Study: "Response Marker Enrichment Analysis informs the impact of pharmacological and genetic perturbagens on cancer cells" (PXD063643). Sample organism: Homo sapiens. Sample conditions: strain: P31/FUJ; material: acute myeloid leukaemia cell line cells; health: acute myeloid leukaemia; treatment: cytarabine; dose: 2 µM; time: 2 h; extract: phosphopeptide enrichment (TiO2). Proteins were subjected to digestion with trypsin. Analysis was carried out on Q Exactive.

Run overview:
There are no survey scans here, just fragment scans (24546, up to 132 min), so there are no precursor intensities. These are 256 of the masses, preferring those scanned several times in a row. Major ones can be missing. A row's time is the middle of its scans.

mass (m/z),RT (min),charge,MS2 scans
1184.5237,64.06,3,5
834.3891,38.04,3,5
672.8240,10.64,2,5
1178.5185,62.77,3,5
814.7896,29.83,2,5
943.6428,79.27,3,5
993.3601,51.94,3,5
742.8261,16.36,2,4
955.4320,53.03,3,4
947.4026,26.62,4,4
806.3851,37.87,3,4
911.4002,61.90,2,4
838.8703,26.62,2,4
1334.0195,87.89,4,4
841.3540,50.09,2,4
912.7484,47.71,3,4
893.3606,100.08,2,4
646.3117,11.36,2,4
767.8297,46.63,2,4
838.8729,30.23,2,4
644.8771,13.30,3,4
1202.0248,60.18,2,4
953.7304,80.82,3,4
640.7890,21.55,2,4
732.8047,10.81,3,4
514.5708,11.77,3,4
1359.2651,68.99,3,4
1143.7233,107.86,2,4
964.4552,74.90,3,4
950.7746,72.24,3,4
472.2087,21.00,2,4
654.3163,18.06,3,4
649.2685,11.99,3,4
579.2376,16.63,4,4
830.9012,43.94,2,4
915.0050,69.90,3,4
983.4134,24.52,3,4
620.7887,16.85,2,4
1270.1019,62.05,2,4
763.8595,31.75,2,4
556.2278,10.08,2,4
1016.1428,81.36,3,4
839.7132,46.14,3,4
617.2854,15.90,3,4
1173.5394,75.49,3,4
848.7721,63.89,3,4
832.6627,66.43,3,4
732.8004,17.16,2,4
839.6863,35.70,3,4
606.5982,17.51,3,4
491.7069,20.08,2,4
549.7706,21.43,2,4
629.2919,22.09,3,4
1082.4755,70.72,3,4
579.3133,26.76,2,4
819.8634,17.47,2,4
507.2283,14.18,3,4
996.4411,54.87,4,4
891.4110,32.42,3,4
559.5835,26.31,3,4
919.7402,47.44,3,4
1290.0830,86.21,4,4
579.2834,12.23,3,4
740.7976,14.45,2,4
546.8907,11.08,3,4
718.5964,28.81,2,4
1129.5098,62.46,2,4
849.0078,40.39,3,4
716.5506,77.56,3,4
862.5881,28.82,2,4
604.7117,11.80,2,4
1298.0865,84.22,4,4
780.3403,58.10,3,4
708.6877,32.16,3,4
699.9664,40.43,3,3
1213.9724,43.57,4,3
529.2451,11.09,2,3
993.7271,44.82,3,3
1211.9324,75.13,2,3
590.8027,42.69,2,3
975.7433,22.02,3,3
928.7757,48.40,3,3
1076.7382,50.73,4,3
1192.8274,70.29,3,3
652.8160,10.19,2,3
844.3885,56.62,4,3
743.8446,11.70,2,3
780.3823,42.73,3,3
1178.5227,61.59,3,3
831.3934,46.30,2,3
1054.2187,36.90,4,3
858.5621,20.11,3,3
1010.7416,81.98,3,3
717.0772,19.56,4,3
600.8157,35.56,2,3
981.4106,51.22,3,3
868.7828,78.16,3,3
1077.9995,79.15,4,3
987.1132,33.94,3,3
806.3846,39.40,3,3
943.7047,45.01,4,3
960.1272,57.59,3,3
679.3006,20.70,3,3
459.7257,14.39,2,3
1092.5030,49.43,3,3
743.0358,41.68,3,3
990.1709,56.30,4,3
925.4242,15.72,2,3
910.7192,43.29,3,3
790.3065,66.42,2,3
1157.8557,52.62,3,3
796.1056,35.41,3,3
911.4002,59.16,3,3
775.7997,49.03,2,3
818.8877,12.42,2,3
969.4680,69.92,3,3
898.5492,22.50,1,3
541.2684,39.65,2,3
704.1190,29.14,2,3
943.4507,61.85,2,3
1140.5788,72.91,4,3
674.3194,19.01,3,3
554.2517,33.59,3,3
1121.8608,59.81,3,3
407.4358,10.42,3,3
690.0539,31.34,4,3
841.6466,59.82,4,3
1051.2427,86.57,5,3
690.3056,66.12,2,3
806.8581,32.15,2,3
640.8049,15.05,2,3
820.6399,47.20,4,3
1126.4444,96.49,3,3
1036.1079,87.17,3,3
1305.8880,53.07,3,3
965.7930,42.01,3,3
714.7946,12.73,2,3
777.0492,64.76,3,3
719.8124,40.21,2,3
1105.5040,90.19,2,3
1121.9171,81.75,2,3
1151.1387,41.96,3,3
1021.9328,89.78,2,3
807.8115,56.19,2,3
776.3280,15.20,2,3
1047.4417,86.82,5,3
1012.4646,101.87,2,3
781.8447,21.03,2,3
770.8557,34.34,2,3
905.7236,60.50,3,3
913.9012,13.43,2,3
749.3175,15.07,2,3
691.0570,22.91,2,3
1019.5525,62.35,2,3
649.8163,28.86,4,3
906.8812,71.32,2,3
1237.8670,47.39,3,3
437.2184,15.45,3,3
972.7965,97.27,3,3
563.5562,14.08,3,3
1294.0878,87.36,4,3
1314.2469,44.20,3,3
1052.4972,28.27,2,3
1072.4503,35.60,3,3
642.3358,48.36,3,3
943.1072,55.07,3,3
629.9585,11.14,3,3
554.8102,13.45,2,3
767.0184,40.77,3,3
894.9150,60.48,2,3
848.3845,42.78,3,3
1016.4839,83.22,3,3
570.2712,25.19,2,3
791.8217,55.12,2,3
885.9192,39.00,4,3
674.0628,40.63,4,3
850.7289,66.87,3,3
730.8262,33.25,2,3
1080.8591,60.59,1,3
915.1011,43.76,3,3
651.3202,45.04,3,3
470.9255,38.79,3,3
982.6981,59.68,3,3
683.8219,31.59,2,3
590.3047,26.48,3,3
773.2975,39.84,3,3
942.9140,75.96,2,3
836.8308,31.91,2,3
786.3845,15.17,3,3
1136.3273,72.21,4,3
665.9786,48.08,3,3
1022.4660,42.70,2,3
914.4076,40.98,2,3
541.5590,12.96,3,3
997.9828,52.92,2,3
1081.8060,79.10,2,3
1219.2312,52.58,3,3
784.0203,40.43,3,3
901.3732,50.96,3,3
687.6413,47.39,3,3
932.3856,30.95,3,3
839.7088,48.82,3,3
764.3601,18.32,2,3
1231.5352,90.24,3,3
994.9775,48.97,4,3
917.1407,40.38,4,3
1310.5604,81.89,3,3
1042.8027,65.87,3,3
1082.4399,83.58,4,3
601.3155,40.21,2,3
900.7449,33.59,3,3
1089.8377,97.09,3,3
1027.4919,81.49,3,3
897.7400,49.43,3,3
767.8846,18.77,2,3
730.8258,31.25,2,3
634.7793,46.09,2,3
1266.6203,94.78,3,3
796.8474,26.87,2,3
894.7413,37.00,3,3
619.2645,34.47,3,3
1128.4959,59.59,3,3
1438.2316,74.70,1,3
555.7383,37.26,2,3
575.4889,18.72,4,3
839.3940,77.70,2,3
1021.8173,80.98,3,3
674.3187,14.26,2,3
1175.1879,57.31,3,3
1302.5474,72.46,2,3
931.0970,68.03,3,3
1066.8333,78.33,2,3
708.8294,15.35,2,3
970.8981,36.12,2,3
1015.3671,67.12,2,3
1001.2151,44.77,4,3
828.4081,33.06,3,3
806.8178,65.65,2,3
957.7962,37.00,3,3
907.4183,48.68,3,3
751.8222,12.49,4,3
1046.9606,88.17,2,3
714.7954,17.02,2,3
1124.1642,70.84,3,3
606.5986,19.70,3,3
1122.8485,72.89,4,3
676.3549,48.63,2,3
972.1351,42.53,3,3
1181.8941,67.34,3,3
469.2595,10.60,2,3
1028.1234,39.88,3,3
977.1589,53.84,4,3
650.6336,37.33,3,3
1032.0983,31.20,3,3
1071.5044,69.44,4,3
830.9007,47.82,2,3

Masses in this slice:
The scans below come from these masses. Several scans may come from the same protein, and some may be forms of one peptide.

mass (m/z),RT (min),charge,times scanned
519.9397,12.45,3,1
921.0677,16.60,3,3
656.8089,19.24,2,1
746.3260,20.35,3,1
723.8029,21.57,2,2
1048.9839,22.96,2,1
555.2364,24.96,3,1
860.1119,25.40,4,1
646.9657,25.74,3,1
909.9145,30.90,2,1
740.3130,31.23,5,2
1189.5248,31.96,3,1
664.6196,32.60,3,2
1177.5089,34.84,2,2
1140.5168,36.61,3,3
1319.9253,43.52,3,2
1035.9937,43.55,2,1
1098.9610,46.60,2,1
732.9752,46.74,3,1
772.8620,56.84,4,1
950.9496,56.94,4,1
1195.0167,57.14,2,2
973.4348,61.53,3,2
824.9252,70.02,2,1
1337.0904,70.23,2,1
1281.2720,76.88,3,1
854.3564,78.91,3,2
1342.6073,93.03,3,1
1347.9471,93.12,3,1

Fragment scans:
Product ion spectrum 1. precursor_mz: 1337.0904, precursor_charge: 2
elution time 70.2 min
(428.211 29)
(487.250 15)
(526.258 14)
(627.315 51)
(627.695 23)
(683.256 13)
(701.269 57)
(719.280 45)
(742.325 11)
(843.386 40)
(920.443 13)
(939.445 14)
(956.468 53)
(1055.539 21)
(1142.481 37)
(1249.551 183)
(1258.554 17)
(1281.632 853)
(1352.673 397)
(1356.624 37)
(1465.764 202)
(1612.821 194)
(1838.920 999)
Ranking: {"TSTFC(cam)GT(ph)PEFLAPEVLTDTSYTR": "tentative", "TS(ph)TFC(cam)GTPEFLAPEVLTDTSYTR": "speculative", "TST(ph)FC(cam)GTPEFLAPEVLTDTSYTR": "speculative", "T(ph)STFC(cam)GTPEFLAPEVLTDTSYTR": "speculative"}
The site of the modification is ambiguous.
From: Serine/threonine-protein kinase N1 (PKN1, Q16512)
Assignments, assuming the first:
m/z 526.258: y4
m/z 627.315: y5
m/z 843.386: y7
m/z 956.468: y8
m/z 1055.539: y9
m/z 1281.632: y11
m/z 1352.673: y12
m/z 1465.764: y13
m/z 1612.821: y14
m/z 1838.920: y16
m/z 939.445: y8-17

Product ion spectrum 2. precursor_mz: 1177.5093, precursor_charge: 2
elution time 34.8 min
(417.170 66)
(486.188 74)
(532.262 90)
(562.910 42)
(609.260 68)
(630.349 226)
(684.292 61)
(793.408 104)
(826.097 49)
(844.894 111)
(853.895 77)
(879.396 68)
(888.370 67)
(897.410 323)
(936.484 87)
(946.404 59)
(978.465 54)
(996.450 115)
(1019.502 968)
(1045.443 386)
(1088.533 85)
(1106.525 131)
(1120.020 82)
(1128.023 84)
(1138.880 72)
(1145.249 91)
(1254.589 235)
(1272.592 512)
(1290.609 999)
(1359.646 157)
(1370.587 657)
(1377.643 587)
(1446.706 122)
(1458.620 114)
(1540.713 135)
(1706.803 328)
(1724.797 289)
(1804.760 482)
Ranking: {"YTPTSPS(ph)YSPSSPEYTPTSPK": "fair", "YTPTS(ph)PSYSPSSPEYTPTSPK": "speculative"}
The site of the modification is ambiguous.
From: DNA-directed RNA polymerase II subunit RPB1 (POLR2A, P24928)
Assignments, assuming the first:
m/z 630.349: y6
m/z 793.408: y7
m/z 1019.502: y9
m/z 1106.525: y10
m/z 1290.609: y12
m/z 1377.643: y13
m/z 1540.713: y14
m/z 1804.760: y16
m/z 946.404: y17^2
m/z 1045.443: y19^2
m/z 1088.533: y10-18
m/z 1272.592: y12-18
m/z 1359.646: y13-18
m/z 1706.803: y16-98
m/z 853.895: y16-98^2
m/z 897.410: y17-98^2
m/z 996.450: y19-98^2
m/z 879.396: b8-98

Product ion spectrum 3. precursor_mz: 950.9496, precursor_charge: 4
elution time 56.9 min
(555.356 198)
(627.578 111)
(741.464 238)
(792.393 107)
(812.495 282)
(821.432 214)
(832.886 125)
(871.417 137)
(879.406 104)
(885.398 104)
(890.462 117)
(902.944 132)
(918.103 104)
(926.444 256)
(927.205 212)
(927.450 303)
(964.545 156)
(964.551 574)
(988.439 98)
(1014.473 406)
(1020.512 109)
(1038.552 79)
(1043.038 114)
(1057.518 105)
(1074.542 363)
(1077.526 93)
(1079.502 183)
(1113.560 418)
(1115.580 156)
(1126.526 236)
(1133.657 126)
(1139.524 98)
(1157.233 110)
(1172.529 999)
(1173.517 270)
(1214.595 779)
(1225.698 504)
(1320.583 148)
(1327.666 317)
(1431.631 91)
Ranking: {"HVGDLGNVTADKDGVADVS(ph)IEDSVISLSGDHC(cam)IIGR": "speculative", "HVGDLGNVTADKDGVADVSIEDS(ph)VISLSGDHC(cam)IIGR": "speculative"}
The site of the modification is ambiguous.
From: Superoxide dismutase [Cu-Zn] (SOD1, P00441), if the peptide is right
Assignments, assuming the first:
m/z 927.450: y8
m/z 1014.473: y9
m/z 1214.595: y11
m/z 1327.666: y12
m/z 879.406: y16^2
m/z 1126.526: y20^2
m/z 792.393: b8
m/z 1079.502: b11
m/z 832.886: b17^2
m/z 1077.526: y20-98^2
m/z 926.444: precursor-98^4

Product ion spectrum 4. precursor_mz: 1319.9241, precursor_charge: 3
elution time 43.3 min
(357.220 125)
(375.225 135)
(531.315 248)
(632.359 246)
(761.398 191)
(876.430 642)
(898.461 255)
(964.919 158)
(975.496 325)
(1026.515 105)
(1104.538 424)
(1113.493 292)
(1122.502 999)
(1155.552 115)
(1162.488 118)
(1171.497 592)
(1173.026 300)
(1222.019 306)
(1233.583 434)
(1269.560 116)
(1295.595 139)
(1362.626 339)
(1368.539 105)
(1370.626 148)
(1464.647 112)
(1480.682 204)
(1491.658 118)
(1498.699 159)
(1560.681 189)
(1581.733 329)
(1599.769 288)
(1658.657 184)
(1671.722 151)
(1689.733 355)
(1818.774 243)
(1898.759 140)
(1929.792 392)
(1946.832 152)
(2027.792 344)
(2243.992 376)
Ranking: {"TPSSC(cam)SSSLDSIKADGTSLDFSTYRSSQMES(ph)QFLR at M+2": "tentative"}
From: Outer kinetochore KNL1 complex subunit KNL1 (KNL1, Q8NG31), if the peptide is right
Assignments:
m/z 1946.832: y15
m/z 1581.733: y27^2
m/z 2243.992: b22
m/z 1122.502: b22^2
m/z 1173.026: b23^2
m/z 632.359: y5-98
m/z 761.398: y6-98
m/z 964.919: y15-18^2
m/z 1113.493: b22-18^2

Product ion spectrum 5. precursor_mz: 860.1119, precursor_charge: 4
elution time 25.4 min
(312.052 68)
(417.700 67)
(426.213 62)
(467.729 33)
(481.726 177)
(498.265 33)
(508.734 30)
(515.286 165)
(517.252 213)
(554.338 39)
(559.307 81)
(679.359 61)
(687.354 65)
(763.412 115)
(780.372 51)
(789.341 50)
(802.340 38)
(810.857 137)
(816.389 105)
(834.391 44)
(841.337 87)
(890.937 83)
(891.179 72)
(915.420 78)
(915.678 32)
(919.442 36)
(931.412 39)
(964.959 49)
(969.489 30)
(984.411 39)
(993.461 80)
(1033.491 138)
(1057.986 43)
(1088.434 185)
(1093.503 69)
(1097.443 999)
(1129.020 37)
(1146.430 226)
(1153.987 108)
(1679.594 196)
Ranking: {"PHAPGVQM(ox)QAIPEDAVHEDS(ph)GDEDGEDPDKR": "good"}
From: Histone deacetylase 2 (HDAC2, Q92769)
Assignments:
m/z 515.286: y4
m/z 816.389: y7
m/z 931.412: y8
m/z 1146.430: y20^2
m/z 559.307: b6
m/z 687.354: b7
m/z 834.391: b8
m/z 417.700: b8^2
m/z 481.726: b9^2
m/z 1033.491: b10
m/z 517.252: b10^2
m/z 1088.434: b30^3
m/z 498.265: y4-17
m/z 984.411: y18-98^2
m/z 1097.443: y20-98^2
m/z 1153.987: y21-98^2
m/z 969.489: b10-64
m/z 508.734: b10-17^2

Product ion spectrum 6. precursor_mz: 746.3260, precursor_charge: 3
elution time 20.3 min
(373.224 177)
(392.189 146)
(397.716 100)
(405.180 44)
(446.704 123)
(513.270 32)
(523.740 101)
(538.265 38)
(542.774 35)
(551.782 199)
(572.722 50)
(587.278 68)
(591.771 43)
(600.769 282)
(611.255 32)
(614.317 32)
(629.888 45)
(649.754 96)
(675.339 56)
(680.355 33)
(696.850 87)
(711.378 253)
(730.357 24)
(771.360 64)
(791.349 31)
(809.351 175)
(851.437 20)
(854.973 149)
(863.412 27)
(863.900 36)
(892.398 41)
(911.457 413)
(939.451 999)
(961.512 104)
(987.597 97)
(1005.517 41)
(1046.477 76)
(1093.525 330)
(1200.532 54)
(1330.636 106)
Ranking: {"TEEARPSPAPGPGT(ph)PTGT(ph)PTR": "good"}
From: TBC1 domain family member 10B (TBC1D10B, Q4KMP7)
Assignments:
m/z 611.255: y5
m/z 809.351: y7
m/z 405.180: y7^2
m/z 572.722: y10^2
m/z 649.754: y12^2
m/z 587.278: b5
m/z 771.360: b7
m/z 939.451: b9
m/z 1093.525: b11
m/z 513.270: y5-98
m/z 614.317: y6-98
m/z 711.378: y7-98
m/z 791.349: y7-18
m/z 892.398: y8-98
m/z 446.704: y8-98^2
m/z 1046.477: y10-98
m/z 523.740: y10-98^2
m/z 1200.532: y12-98
m/z 600.769: y12-98^2
m/z 538.265: b11-18^2
m/z 1330.636: b14-98
m/z 911.457: a9

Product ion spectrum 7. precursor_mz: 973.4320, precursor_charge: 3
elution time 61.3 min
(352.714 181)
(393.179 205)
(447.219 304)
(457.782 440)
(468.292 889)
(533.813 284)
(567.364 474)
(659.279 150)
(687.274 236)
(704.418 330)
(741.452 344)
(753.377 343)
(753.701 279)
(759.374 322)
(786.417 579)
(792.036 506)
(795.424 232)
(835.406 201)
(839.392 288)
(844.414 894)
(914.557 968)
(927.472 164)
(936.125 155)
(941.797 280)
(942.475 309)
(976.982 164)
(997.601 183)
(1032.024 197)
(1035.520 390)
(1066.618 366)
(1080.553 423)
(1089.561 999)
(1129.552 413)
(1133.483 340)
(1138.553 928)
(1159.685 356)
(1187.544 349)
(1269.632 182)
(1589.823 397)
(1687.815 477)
Ranking: {"ISYT(ph)PPES(ph)PVPSYASST(ph)PLHVPVPR": "tentative", "IS(ph)YTPPES(ph)PVPSYASST(ph)PLHVPVPR": "speculative", "ISYT(ph)PPES(ph)PVPSYAS(ph)STPLHVPVPR": "speculative", "IS(ph)YTPPES(ph)PVPSYAS(ph)STPLHVPVPR": "speculative"}
The site of the modification is ambiguous.
From: Transcription factor ETV6 (ETV6, P41212), if the peptide is right
Assignments, assuming the first:
m/z 468.292: y4
m/z 567.364: y5
m/z 704.418: y6
m/z 352.714: y6^2
m/z 914.557: y8
m/z 457.782: y8^2
m/z 1269.632: y11
m/z 1687.815: y15
m/z 844.414: y15^2
m/z 942.475: y17^2
m/z 1187.544: y21^2
m/z 997.601: y9-98
m/z 795.424: y15-98^2
m/z 835.406: y15-18^2
m/z 976.982: y18-98^2
m/z 1138.553: y21-98^2
m/z 447.219: b4-98
m/z 1133.483: b10-98
m/z 687.274: int(PPES(ph)PV)

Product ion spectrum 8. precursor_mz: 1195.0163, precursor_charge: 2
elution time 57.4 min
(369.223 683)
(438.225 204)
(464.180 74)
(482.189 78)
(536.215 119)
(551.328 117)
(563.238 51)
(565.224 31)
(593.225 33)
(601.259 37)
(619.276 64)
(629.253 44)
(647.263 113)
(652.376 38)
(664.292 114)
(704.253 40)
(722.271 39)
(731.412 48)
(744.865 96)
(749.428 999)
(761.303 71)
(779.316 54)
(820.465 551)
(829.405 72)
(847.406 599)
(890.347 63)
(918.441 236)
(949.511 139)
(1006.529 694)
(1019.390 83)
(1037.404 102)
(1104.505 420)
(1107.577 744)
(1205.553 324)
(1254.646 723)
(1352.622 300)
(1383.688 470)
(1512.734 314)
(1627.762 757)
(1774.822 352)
Ranking: {"TDVSNFDEEFTGEAPTLS(ph)PPR": "firm"}
From: Serine/threonine-protein kinase N1 (PKN1, Q16512)
Assignments:
m/z 369.223: y3
m/z 847.406: y7
m/z 918.441: y8
m/z 1104.505: y10
m/z 1205.553: y11
m/z 1352.622: y12
m/z 664.292: b6
m/z 779.316: b7
m/z 1037.404: b9
m/z 551.328: y5-98
m/z 652.376: y6-98
m/z 749.428: y7-98
m/z 820.465: y8-98
m/z 949.511: y9-98
m/z 1006.529: y10-98
m/z 1107.577: y11-98
m/z 1254.646: y12-98
m/z 1383.688: y13-98
m/z 1512.734: y14-98
m/z 1627.762: y15-98
m/z 1774.822: y16-98
m/z 647.263: b6-17
m/z 761.303: b7-18
m/z 890.347: b8-18
m/z 1019.390: b9-18

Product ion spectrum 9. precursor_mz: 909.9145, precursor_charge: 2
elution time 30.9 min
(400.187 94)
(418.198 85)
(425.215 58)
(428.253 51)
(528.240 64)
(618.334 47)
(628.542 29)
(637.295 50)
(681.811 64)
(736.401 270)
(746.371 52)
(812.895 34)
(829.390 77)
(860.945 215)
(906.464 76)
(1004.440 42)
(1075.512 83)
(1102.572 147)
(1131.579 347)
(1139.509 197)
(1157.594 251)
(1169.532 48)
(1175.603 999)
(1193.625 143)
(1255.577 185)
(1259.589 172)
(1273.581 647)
Ranking: {"TSQTQPTATS(ph)PLTSYR": "fair", "TSQTQPTAT(ph)SPLTSYR": "speculative"}
The site of the modification is ambiguous.
From: RAS protein activator like-3 (RASAL3, Q86YV0)
Assignments, assuming the first:
m/z 425.215: y3
m/z 736.401: y6
m/z 1004.440: y8
m/z 1273.581: y11
m/z 637.295: y11^2
m/z 418.198: b4
m/z 906.464: y8-98
m/z 1175.603: y11-98
m/z 1255.577: y11-18
m/z 400.187: b4-18
m/z 528.240: b5-18

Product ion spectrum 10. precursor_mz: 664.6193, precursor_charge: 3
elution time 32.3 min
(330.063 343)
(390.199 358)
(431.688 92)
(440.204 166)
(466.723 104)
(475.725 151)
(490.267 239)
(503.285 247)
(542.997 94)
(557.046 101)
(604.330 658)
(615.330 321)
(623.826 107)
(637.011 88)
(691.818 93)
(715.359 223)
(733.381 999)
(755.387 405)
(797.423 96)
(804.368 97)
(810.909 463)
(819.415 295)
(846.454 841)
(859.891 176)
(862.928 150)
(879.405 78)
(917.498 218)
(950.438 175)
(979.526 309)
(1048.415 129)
Ranking: {"AS(ph)QSRPNS(ph)SALETLGGEK": "speculative", "ASQS(ph)RPNS(ph)SALETLGGEK": "speculative", "AS(ph)QS(ph)RPNSSALETLGGEK": "speculative", "AS(ph)QSRPNSS(ph)ALETLGGEK": "speculative"}
The site of the modification is ambiguous.
From: Serine/threonine-protein kinase 10 (STK10, O94804), if the peptide is right
Assignments, assuming the first:
m/z 390.199: y4
m/z 503.285: y5
m/z 604.330: y6
m/z 733.381: y7
m/z 846.454: y8
m/z 917.498: y9
m/z 691.818: y13^2
m/z 715.359: y7-18
m/z 804.368: y15-18^2
m/z 1048.415: b10-98

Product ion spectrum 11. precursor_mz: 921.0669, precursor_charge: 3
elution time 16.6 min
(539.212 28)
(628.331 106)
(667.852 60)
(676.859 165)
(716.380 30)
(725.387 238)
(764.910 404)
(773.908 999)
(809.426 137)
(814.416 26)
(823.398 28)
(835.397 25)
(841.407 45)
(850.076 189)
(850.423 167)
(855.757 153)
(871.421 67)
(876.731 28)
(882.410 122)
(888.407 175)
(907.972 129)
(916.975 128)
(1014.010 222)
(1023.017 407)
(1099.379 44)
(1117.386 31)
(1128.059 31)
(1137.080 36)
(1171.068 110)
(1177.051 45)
Ranking: {"S(ph)HSGTS(ph)PDNTAPPPPPPRPQPSHSR": "tentative", "SHS(ph)GTS(ph)PDNTAPPPPPPRPQPSHSR": "speculative", "S(ph)HS(ph)GTSPDNTAPPPPPPRPQPSHSR": "speculative"}
The site of the modification is ambiguous.
From: RalBP1-associated Eps domain-containing protein 1 (REPS1, Q96D71), if the peptide is right
Assignments, assuming the first:
m/z 628.331: y11^2
m/z 676.859: y12^2
m/z 725.387: y13^2
m/z 773.908: y14^2
m/z 809.426: y15^2
m/z 916.975: y17^2
m/z 1023.017: y19^2
m/z 667.852: y12-18^2
m/z 716.380: y13-18^2
m/z 764.910: y14-18^2
m/z 907.972: y17-18^2
m/z 1014.010: y19-18^2
m/z 1177.051: y22-17^2
m/z 1117.386: b11-98
m/z 888.407: precursor-98^3

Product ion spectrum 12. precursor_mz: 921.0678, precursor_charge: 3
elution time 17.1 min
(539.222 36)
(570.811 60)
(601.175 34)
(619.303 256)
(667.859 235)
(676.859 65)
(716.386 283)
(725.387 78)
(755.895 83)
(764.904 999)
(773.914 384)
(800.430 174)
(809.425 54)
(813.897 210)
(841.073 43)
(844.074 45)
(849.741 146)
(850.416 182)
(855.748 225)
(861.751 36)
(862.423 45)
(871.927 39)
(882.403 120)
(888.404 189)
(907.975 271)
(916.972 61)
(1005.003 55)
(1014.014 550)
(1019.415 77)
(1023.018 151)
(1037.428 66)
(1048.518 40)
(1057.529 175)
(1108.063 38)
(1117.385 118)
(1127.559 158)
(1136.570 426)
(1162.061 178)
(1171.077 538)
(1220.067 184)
Ranking: {"S(ph)HSGTSPDNTAPPPPPPRPQPSHS(ph)R": "speculative", "S(ph)HSGTSPDNTAPPPPPPRPQPS(ph)HSR": "speculative", "SHS(ph)GTSPDNTAPPPPPPRPQPSHS(ph)R": "speculative", "SHS(ph)GTSPDNTAPPPPPPRPQPS(ph)HSR": "speculative"}
The site of the modification is ambiguous.
From: RalBP1-associated Eps domain-containing protein 1 (REPS1, Q96D71), if the peptide is right
Assignments, assuming the first:
m/z 813.897: y14^2
m/z 570.811: y10-98^2
m/z 667.859: y12-98^2
m/z 716.386: y13-98^2
m/z 764.904: y14-98^2
m/z 800.430: y15-98^2
m/z 907.975: y17-98^2
m/z 1014.014: y19-98^2
m/z 1057.529: y20-98^2
m/z 1108.063: y21-98^2
m/z 1136.570: y22-98^2
m/z 1220.067: y23-18^2
m/z 539.222: b6-98
m/z 1037.428: b11-98
m/z 1117.385: b11-18
m/z 888.404: precursor-98^3

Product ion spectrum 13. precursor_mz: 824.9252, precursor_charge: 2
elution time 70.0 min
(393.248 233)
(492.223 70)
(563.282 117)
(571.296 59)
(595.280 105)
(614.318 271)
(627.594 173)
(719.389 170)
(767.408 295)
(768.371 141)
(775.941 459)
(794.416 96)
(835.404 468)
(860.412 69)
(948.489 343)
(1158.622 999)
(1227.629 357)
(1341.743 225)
Ranking: {"LPLS(ph)PIITLEEDTK": "good"}
From: NHS-like protein 2 (NHSL2, Q5HYW2)
Assignments:
m/z 492.223: y4
m/z 835.404: y7
m/z 948.489: y8
m/z 1158.622: y10
m/z 768.371: y13^2
m/z 571.296: y10-17^2
m/z 1227.629: y11-98
m/z 614.318: y11-98^2
m/z 719.389: y13-98^2
m/z 393.248: b4-98
m/z 775.941: precursor-98^2

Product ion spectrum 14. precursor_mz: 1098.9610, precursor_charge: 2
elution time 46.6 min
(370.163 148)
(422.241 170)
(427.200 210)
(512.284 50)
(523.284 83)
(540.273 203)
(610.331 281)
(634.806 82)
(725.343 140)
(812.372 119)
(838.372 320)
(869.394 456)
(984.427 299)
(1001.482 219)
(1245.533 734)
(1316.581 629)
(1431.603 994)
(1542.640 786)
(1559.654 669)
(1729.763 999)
Ranking: {"S(ph)NSVGIQDAFNDGSDSTFQK": "tentative", "SNS(ph)VGIQDAFNDGSDSTFQK": "tentative"}
The site of the modification is ambiguous.
From: AT-rich interactive domain-containing protein 1A (ARID1A, O14497)
Assignments, assuming the first:
m/z 422.241: y3
m/z 523.284: y4
m/z 610.331: y5
m/z 725.343: y6
m/z 812.372: y7
m/z 869.394: y8
m/z 984.427: y9
m/z 1245.533: y11
m/z 1316.581: y12
m/z 1431.603: y13
m/z 1559.654: y14
m/z 1729.763: y16
m/z 1542.640: y14-17
m/z 427.200: b5-98
m/z 540.273: b6-98
m/z 1001.482: b10-98

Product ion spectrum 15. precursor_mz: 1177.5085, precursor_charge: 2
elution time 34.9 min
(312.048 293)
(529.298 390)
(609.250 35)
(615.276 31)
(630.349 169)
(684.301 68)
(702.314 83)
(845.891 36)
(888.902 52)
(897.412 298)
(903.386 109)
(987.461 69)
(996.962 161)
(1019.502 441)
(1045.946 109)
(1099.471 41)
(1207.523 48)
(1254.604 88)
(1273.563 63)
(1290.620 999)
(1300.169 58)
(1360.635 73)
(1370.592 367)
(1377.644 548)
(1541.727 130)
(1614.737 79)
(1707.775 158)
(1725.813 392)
Ranking: {"YTPTS(ph)PSYSPSSPEYTPTSPK": "fair"}
From: DNA-directed RNA polymerase II subunit RPB1 (POLR2A, P24928), if the peptide is right
Assignments:
m/z 529.298: y5
m/z 630.349: y6
m/z 1019.502: y9
m/z 1290.620: y12
m/z 1377.644: y13
m/z 1360.635: y13-17
m/z 1707.775: y16-17
m/z 897.412: y17-98^2

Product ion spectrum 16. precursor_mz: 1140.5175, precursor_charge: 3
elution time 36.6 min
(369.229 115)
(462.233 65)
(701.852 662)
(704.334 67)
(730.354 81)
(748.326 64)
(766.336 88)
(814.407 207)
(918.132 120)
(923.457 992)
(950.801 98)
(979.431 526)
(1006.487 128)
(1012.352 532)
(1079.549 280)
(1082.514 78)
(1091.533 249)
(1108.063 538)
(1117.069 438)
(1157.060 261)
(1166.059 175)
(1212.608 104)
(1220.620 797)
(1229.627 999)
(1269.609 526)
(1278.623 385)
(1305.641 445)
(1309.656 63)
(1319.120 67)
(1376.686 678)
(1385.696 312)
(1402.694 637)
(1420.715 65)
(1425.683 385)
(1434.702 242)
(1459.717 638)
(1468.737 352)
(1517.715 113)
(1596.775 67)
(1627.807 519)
Ranking: {"GTEPS(ph)PGGTPQPSRPVS(ph)PAGPPEGVPEEAQPPR": "fair", "GT(ph)EPSPGGTPQPSRPVS(ph)PAGPPEGVPEEAQPPR": "speculative", "GTEPS(ph)PGGTPQPS(ph)RPVSPAGPPEGVPEEAQPPR": "speculative", "GTEPSPGGT(ph)PQPSRPVS(ph)PAGPPEGVPEEAQPPR": "speculative"}
The site of the modification is ambiguous.
From: B-cell CLL/lymphoma 7 protein family member C (BCL7C, Q8WUZ0)
Assignments, assuming the first:
m/z 923.457: y8
m/z 462.233: y8^2
m/z 1079.549: y10
m/z 1305.641: y12
m/z 1402.694: y13
m/z 701.852: y13^2
m/z 1459.717: y14
m/z 1627.807: y16
m/z 814.407: y16^2
m/z 1166.059: y22^2
m/z 1278.623: y24^2
m/z 1117.069: y22-98^2
m/z 1157.060: y22-18^2
m/z 1229.627: y24-98^2
m/z 1269.609: y24-18^2
m/z 1425.683: y28-18^2
m/z 1517.715: y30-98^2
m/z 766.336: b9-98

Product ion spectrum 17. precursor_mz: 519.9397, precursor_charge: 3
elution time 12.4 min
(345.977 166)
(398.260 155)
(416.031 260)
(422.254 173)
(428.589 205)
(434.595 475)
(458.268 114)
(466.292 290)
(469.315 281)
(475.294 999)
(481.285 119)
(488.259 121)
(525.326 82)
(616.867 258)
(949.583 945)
Ranking: {"SAS(ph)PSVPGPTKPKPK": "fair", "S(ph)ASPSVPGPTKPKPK": "speculative"}
The site of the modification is ambiguous.
From: Histone-lysine N-methyltransferase 2A (KMT2A, Q03164)
Assignments, assuming the first:
m/z 469.315: y4
m/z 398.260: y7^2
m/z 949.583: y9
m/z 475.294: y9^2
m/z 616.867: y12^2
m/z 466.292: y9-18^2

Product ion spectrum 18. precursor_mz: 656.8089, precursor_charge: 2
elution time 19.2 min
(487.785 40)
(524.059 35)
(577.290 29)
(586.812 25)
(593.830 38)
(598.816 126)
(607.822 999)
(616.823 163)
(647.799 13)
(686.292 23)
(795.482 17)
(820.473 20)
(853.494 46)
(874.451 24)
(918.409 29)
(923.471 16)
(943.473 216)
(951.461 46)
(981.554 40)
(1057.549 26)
Ranking: unidentified

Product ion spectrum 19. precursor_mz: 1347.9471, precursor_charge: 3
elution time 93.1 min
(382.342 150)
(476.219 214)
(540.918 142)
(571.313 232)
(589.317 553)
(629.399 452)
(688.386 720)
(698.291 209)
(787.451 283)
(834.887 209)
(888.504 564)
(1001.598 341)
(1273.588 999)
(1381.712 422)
Ranking: {"LNTLEPLEDQDLPMNELDES(ph)EEEEM(ox)ITVVLEEAK at M+1": "speculative", "LNTLEPLEDQDLPM(ox)NELDES(ph)EEEEMITVVLEEAK at M+1": "speculative"}
The site of the modification is ambiguous.
From: Protein LTV1 homolog (LTV1, Q96GA3), if the peptide is right
Assignments, assuming the first:
m/z 589.317: y5
m/z 688.386: y6
m/z 787.451: y7
m/z 888.504: y8
m/z 1001.598: y9
m/z 571.313: b5
m/z 1381.712: b12

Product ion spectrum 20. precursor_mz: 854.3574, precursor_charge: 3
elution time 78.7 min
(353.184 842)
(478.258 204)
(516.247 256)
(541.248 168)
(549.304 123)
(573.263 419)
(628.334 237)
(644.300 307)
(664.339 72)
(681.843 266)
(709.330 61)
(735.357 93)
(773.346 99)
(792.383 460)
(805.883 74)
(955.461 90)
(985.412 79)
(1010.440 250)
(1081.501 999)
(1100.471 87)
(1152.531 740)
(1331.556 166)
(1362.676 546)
Ranking: {"(ac)-S(ph)LQYGAEETPLAGS(ph)YGAADSFPK": "firm"}
From: Ras-related GTP-binding protein C (RRAGC, Q9HB90)
Assignments:
m/z 478.258: y4
m/z 664.339: y6
m/z 735.357: y7
m/z 792.383: y8
m/z 955.461: y9
m/z 1081.501: y11-98
m/z 541.248: y11-98^2
m/z 1152.531: y12-98
m/z 1362.676: y14-98
m/z 681.843: y14-98^2
m/z 353.184: b3-98
m/z 516.247: b4-98
m/z 573.263: b5-98
m/z 644.300: b6-98
m/z 773.346: b7-98
m/z 1100.471: b10-98

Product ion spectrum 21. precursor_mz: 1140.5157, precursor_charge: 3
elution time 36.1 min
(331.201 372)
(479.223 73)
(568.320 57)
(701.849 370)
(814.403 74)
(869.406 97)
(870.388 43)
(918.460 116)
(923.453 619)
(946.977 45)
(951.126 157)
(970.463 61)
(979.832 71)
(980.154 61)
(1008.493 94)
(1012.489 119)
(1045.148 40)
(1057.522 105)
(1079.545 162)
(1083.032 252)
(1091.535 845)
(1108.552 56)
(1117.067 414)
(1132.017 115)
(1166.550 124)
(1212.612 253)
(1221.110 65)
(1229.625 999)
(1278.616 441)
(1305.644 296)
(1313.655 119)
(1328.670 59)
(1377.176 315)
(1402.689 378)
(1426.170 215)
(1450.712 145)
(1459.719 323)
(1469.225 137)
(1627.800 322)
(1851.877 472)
Ranking: {"GTEPS(ph)PGGTPQPSRPVS(ph)PAGPPEGVPEEAQPPR": "tentative", "GTEPSPGGT(ph)PQPSRPVS(ph)PAGPPEGVPEEAQPPR": "speculative", "GT(ph)EPSPGGTPQPSRPVS(ph)PAGPPEGVPEEAQPPR": "speculative", "GTEPS(ph)PGGTPQPS(ph)RPVSPAGPPEGVPEEAQPPR": "speculative"}
The site of the modification is ambiguous.
From: B-cell CLL/lymphoma 7 protein family member C (BCL7C, Q8WUZ0)
Assignments, assuming the first:
m/z 568.320: y5
m/z 923.453: y8
m/z 1079.545: y10
m/z 1305.644: y12
m/z 1402.689: y13
m/z 701.849: y13^2
m/z 1459.719: y14
m/z 1627.800: y16
m/z 814.403: y16^2
m/z 1278.616: y24^2
m/z 946.977: y19-98^2
m/z 1117.067: y22-98^2
m/z 1229.625: y24-98^2
m/z 1426.170: y28-17^2

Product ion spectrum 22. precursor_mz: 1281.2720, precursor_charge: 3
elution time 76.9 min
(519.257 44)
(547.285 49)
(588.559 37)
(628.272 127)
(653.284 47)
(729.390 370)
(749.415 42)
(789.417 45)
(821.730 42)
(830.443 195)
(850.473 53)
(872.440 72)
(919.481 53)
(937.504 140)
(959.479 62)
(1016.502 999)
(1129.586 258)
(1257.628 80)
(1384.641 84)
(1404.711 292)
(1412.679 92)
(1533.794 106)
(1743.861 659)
Ranking: {"KYSLGSITSPSPISS(ph)PTFS(ph)PIEFQIGETPLSEQR at M+1": "speculative", "KYSLGSITSPS(ph)PISSPTFS(ph)PIEFQIGETPLSEQR at M+1": "speculative", "KYSLGSITSPS(ph)PISS(ph)PTFSPIEFQIGETPLSEQR at M+1": "speculative", "KYSLGSITSPSPIS(ph)SPTFS(ph)PIEFQIGETPLSEQR at M+1": "speculative"}
The site of the modification is ambiguous.
From: Protein aurora borealis (BORA, Q6PGQ7), if the peptide is right
Assignments, assuming the first:
m/z 519.257: y4
m/z 729.390: y6
m/z 830.443: y7
m/z 959.479: y8
m/z 1016.502: y9
m/z 1129.586: y10
m/z 1257.628: y11
m/z 1404.711: y12
m/z 1743.861: y15
m/z 872.440: y15^2
m/z 749.415: b7
m/z 850.473: b8
m/z 937.504: b9
m/z 919.481: b9-18

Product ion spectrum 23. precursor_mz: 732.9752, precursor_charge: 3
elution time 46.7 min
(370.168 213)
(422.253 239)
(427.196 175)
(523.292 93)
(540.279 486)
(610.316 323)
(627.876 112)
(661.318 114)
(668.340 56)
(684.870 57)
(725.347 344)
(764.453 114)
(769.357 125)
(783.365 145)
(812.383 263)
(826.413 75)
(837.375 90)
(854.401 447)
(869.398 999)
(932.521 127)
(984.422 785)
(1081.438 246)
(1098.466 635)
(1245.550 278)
Ranking: {"S(ph)NSVGIQDAFNDGSDSTFQK": "fair", "SNS(ph)VGIQDAFNDGSDSTFQK": "speculative"}
The site of the modification is ambiguous.
From: AT-rich interactive domain-containing protein 1A (ARID1A, O14497)
Assignments, assuming the first:
m/z 523.292: y4
m/z 610.316: y5
m/z 725.347: y6
m/z 812.383: y7
m/z 869.398: y8
m/z 984.422: y9
m/z 1098.466: y10
m/z 1245.550: y11
m/z 370.168: b4-98
m/z 427.196: b5-98
m/z 540.279: b6-98
m/z 668.340: b7-98
m/z 783.365: b8-98
m/z 854.401: b9-98
m/z 1081.438: b10-18

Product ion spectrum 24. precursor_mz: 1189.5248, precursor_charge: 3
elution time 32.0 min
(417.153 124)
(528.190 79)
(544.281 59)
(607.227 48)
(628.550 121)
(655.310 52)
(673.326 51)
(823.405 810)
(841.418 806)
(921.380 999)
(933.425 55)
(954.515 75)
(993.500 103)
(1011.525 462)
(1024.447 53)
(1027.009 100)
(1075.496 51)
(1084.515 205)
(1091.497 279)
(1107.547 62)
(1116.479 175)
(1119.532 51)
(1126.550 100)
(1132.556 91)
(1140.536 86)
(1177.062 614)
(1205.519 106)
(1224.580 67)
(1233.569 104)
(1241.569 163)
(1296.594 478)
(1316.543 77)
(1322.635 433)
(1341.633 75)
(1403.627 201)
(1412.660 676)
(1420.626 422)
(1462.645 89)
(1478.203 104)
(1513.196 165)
Ranking: {"VSEEAESQQQWDTSKGEQVSQNGLPAEQGS(ph)PR": "good"}
From: Spectrin beta chain, non-erythrocytic 1 (SPTBN1, Q01082)
Assignments:
m/z 921.380: y8
m/z 1091.497: y10
m/z 1205.519: y11
m/z 1420.626: y13
m/z 1075.496: y20^2
m/z 1116.479: b10
m/z 1024.447: b18^2
m/z 607.227: y5-17
m/z 655.310: y6-98
m/z 823.405: y8-98
m/z 993.500: y10-98
m/z 1107.547: y11-98
m/z 1322.635: y13-98
m/z 1177.062: y22-98^2
m/z 1412.660: y26-98^2

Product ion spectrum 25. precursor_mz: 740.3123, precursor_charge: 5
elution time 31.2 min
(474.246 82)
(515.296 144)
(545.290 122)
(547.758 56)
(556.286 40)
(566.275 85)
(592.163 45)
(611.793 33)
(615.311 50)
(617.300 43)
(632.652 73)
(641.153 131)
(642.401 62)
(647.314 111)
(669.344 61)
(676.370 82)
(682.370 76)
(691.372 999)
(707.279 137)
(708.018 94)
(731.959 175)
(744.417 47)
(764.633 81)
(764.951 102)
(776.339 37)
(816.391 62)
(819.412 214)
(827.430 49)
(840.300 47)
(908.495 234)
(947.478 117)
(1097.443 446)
Relative to scan 5, this peptide measures about 260.11 Da heavier. Shared peaks include scan 5's y4 and y7. Shifted by that mass, divided by the ion's charge: scan 5's b6 to 819.412 (b8 here), b7 to 947.478 (b9 here), b8^2 to 547.758 (b10^2 here), b9^2 to 611.793 (b11^2 here), b10^2 to 647.314 (b12^2 here).
Ranking: {"M(ox)LPHAPGVQM(ox)QAIPEDAVHEDS(ph)GDEDGEDPDKR": "good"}
From: Histone deacetylase 2 (HDAC2, Q92769)
Assignments:
m/z 515.296: y4
m/z 816.391: y7
m/z 764.633: y20^3
m/z 566.275: b5
m/z 819.412: b8
m/z 947.478: b9
m/z 474.246: b9^2
m/z 547.758: b10^2
m/z 611.793: b11^2
m/z 647.314: b12^2
m/z 1097.443: y20-98^2

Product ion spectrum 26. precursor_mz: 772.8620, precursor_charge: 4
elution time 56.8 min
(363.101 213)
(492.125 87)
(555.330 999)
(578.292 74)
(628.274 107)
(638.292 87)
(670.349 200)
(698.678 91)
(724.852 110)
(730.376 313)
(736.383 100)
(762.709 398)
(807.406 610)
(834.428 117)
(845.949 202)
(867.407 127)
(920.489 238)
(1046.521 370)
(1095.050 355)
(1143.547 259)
Ranking: {"SC(cam)DEPLTPPPHS(ph)PTSMLQLIHDPVSPR": "fair", "SC(cam)DEPLT(ph)PPPHSPTSMLQLIHDPVSPR": "speculative"}
The site of the modification is ambiguous.
From: Lysine-specific demethylase 2A (KDM2A, Q9Y2K7)
Assignments, assuming the first:
m/z 555.330: y5
m/z 670.349: y6
m/z 807.406: y7
m/z 920.489: y8
m/z 845.949: y15^2
m/z 1046.521: y18^2
m/z 1095.050: y19^2
m/z 1143.547: y20^2
m/z 762.709: y20^3
m/z 363.101: b3

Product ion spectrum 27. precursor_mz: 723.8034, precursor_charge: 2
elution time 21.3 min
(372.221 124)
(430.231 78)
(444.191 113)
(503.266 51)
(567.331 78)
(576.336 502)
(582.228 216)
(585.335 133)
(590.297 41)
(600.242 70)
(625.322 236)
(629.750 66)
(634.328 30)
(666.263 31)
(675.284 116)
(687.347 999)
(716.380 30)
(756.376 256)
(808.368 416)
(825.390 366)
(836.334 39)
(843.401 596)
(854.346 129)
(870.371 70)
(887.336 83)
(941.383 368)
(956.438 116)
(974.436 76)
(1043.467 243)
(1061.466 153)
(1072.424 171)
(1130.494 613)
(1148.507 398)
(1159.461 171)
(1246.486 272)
Ranking: {"VTSSMSS(ph)PSMQPK": "firm"}
From: Liprin-alpha-1 (PPFIA1, Q13136)
Assignments:
m/z 372.221: y3
m/z 503.266: y4
m/z 590.297: y5
m/z 687.347: y6
m/z 854.346: y7
m/z 941.383: y8
m/z 1072.424: y9
m/z 1159.461: y10
m/z 1246.486: y11
m/z 756.376: y7-98
m/z 836.334: y7-18
m/z 843.401: y8-98
m/z 974.436: y9-98
m/z 1061.466: y10-98
m/z 1148.507: y11-98
m/z 444.191: int(PSMQ)

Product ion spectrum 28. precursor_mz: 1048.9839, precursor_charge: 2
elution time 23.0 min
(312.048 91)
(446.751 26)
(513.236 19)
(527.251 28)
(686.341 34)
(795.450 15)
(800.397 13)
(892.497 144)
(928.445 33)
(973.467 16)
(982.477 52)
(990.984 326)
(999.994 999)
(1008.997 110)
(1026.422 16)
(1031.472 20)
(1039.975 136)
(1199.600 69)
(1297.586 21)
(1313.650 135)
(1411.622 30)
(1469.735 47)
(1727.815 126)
Ranking: {"KGTENGVNGTLTSNVADS(ph)PR": "good"}
From: Translocating chain-associated membrane protein 1 (TRAM1, Q15629)
Assignments:
m/z 1026.422: y9
m/z 1297.586: y12
m/z 1411.622: y13
m/z 686.341: b7
m/z 800.397: b8
m/z 527.251: y5-98
m/z 928.445: y9-98
m/z 1199.600: y12-98
m/z 1313.650: y13-98
m/z 1469.735: y15-98
m/z 513.236: b5-17
m/z 1727.815: b18-98
m/z 999.994: precursor-98^2
m/z 1039.975: precursor-18^2

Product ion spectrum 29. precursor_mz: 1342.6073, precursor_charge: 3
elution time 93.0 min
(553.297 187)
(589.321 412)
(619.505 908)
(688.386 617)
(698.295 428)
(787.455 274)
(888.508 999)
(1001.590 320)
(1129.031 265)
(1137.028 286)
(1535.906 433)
Ranking: {"LNT(ph)LEPLEDQDLPMNELDESEEEEMITVVLEEAK at M+1": "speculative", "LNTLEPLEDQDLPMNELDES(ph)EEEEMITVVLEEAK at M+1": "speculative", "LNT(ph)LEPLEDQDLPMN(deam)ELDESEEEEMITVVLEEAK": "speculative"}
From: Protein LTV1 homolog (LTV1, Q96GA3), if the peptide is right
Assignments, assuming the first:
m/z 589.321: y5
m/z 688.386: y6
m/z 787.455: y7
m/z 888.508: y8
m/z 1001.590: y9
m/z 553.297: b5-98

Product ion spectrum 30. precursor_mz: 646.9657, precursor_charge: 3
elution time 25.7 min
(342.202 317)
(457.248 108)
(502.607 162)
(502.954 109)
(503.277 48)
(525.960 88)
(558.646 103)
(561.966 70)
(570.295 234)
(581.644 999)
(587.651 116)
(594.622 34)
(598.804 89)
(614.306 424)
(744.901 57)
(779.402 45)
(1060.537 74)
Ranking: {"S(ph)VS(ph)PLRPETEARPPSR": "tentative"}
From: Isoform 2 of Synaptopodin (SYNPO, Q8N3V7-2), if the peptide is right
Assignments:
m/z 342.202: y6^2
m/z 457.248: y8^2
m/z 570.295: y10^2
m/z 502.607: y13^3
m/z 744.901: y13-17^2
m/z 614.306: precursor-98^3

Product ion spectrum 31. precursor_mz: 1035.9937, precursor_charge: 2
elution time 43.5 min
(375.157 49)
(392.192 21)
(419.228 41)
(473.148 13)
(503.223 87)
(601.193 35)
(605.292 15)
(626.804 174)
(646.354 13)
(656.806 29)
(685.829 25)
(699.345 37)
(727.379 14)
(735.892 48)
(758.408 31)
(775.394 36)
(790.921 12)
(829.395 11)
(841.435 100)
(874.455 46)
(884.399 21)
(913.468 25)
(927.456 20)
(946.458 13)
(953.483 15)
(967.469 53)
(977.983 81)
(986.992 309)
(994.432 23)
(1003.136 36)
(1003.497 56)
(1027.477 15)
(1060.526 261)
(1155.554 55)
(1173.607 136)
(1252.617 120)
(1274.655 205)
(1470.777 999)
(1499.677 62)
Ranking: {"YQT(ph)QPVTLGEVEQVQSGK": "firm"}
From: Supervillin (SVIL, O95425)
Assignments:
m/z 419.228: y4
m/z 646.354: y6
m/z 775.394: y7
m/z 874.455: y8
m/z 1003.497: y9
m/z 1060.526: y10
m/z 1173.607: y11
m/z 1274.655: y12
m/z 1470.777: y14
m/z 735.892: y14^2
m/z 473.148: b3
m/z 601.193: b4
m/z 727.379: y14-17^2
m/z 790.921: y15-18^2
m/z 841.435: y16-98^2
m/z 503.223: b4-98
m/z 699.345: b6-98
m/z 913.468: b8-98
m/z 994.432: b8-17
m/z 986.992: precursor-98^2
m/z 1027.477: precursor-17^2

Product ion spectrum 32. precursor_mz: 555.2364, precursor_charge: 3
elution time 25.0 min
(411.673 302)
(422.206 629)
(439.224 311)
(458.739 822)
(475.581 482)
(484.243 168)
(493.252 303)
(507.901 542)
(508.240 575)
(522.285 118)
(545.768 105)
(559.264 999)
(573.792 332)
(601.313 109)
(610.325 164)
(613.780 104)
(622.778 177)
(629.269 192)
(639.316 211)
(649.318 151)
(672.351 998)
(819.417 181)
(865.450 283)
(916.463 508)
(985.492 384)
Ranking: {"TS(ph)PSKS(ph)PFLHSGMK": "fair", "T(ph)SPSKS(ph)PFLHSGMK": "speculative"}
The site of the modification is ambiguous.
From: AT-rich interactive domain-containing protein 1A (ARID1A, O14497)
Assignments, assuming the first:
m/z 422.206: y4
m/z 559.264: y5
m/z 672.351: y6
m/z 819.417: y7
m/z 916.463: y8
m/z 458.739: y8^2
m/z 985.492: y9-98
m/z 493.252: y9-98^2

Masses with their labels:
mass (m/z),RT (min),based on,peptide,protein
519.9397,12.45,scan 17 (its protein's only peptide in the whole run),SAS(ph)PSVPGPTKPKPK (site uncertain),KMT2A (rests on one peptide)
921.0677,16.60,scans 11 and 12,S(ph)HSGTS(ph)PDNTAPPPPPPRPQPSHSR (uncertain),"REPS1, if the peptide is right"
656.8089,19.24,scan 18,unknown,-
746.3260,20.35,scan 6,TEEARPSPAPGPGT(ph)PTGT(ph)PTR,TBC1D10B
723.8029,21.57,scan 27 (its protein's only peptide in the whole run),VTSSMSS(ph)PSMQPK,PPFIA1 (rests on one peptide)
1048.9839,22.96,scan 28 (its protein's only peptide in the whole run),KGTENGVNGTLTSNVADS(ph)PR,TRAM1 (rests on one peptide)
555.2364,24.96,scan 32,TS(ph)PSKS(ph)PFLHSGMK (site uncertain),ARID1A
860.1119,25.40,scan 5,PHAPGVQM(ox)QAIPEDAVHEDS(ph)GDEDGEDPDKR,HDAC2
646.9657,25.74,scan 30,S(ph)VS(ph)PLRPETEARPPSR (uncertain),"SYNPO, if the peptide is right"
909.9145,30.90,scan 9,TSQTQPTATS(ph)PLTSYR (site uncertain),RASAL3
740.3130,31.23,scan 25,M(ox)LPHAPGVQM(ox)QAIPEDAVHEDS(ph)GDEDGEDPDKR,HDAC2
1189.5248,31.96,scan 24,VSEEAESQQQWDTSKGEQVSQNGLPAEQGS(ph)PR,SPTBN1
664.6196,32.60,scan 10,AS(ph)QSRPNS(ph)SALETLGGEK (only a guess),"STK10, if the peptide is right"
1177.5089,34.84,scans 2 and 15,YTPTS(ph)PSYSPSSPEYTPTSPK (uncertain),"POLR2A, if the peptide is right"
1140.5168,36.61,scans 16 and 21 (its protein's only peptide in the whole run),GTEPS(ph)PGGTPQPSRPVS(ph)PAGPPEGVPEEAQPPR (site uncertain),BCL7C (rests on one peptide)
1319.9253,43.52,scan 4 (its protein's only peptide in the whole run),TPSSC(cam)SSSLDSIKADGTSLDFSTYRSSQMES(ph)QFLR at M+2 (only a guess),"KNL1, if the peptide is right (rests on one peptide)"
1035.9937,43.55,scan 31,YQT(ph)QPVTLGEVEQVQSGK,SVIL
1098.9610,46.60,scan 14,S(ph)NSVGIQDAFNDGSDSTFQK (site uncertain),ARID1A
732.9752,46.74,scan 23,S(ph)NSVGIQDAFNDGSDSTFQK (site uncertain),ARID1A
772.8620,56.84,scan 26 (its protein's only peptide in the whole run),SC(cam)DEPLTPPPHS(ph)PTSMLQLIHDPVSPR (site uncertain),KDM2A (rests on one peptide)
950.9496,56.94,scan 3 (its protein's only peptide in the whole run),HVGDLGNVTADKDGVADVS(ph)IEDSVISLSGDHC(cam)IIGR (only a guess),"SOD1, if the peptide is right (rests on one peptide)"
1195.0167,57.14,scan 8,TDVSNFDEEFTGEAPTLS(ph)PPR,PKN1
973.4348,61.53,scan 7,ISYT(ph)PPES(ph)PVPSYASST(ph)PLHVPVPR (only a guess),"ETV6, if the peptide is right"
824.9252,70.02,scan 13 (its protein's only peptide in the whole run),LPLS(ph)PIITLEEDTK,NHSL2 (rests on one peptide)
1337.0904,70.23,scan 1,TSTFC(cam)GT(ph)PEFLAPEVLTDTSYTR (site uncertain),PKN1
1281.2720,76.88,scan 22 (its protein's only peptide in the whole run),KYSLGSITSPSPISS(ph)PTFS(ph)PIEFQIGETPLSEQR at M+1 (only a guess),"BORA, if the peptide is right (rests on one peptide)"
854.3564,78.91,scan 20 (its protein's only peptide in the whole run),(ac)-S(ph)LQYGAEETPLAGS(ph)YGAADSFPK,RRAGC (rests on one peptide)
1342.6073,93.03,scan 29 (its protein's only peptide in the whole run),LNT(ph)LEPLEDQDLPMNELDESEEEEMITVVLEEAK at M+1 (only a guess),"LTV1, if the peptide is right (rests on one peptide)"
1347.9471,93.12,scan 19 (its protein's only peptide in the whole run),LNTLEPLEDQDLPMNELDES(ph)EEEEM(ox)ITVVLEEAK at M+1 (only a guess),"LTV1, if the peptide is right (rests on one peptide)"

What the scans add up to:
- Scans 1 and 8: 2 peptides of Serine/threonine-protein kinase N1 (PKN1, Q16512). These scans cover residues 772-794 and 899-919 of its 942 residues.
- Scans 5 and 25: 2 peptides of Histone deacetylase 2 (HDAC2, Q92769). These scans cover residues 373-405 of its 488 residues.
- Scans 14, 23 and 32: 2 peptides of AT-rich interactive domain-containing protein 1A (ARID1A, O14497). These scans cover residues 1182-1201 and 1599-1612 of its 2285 residues.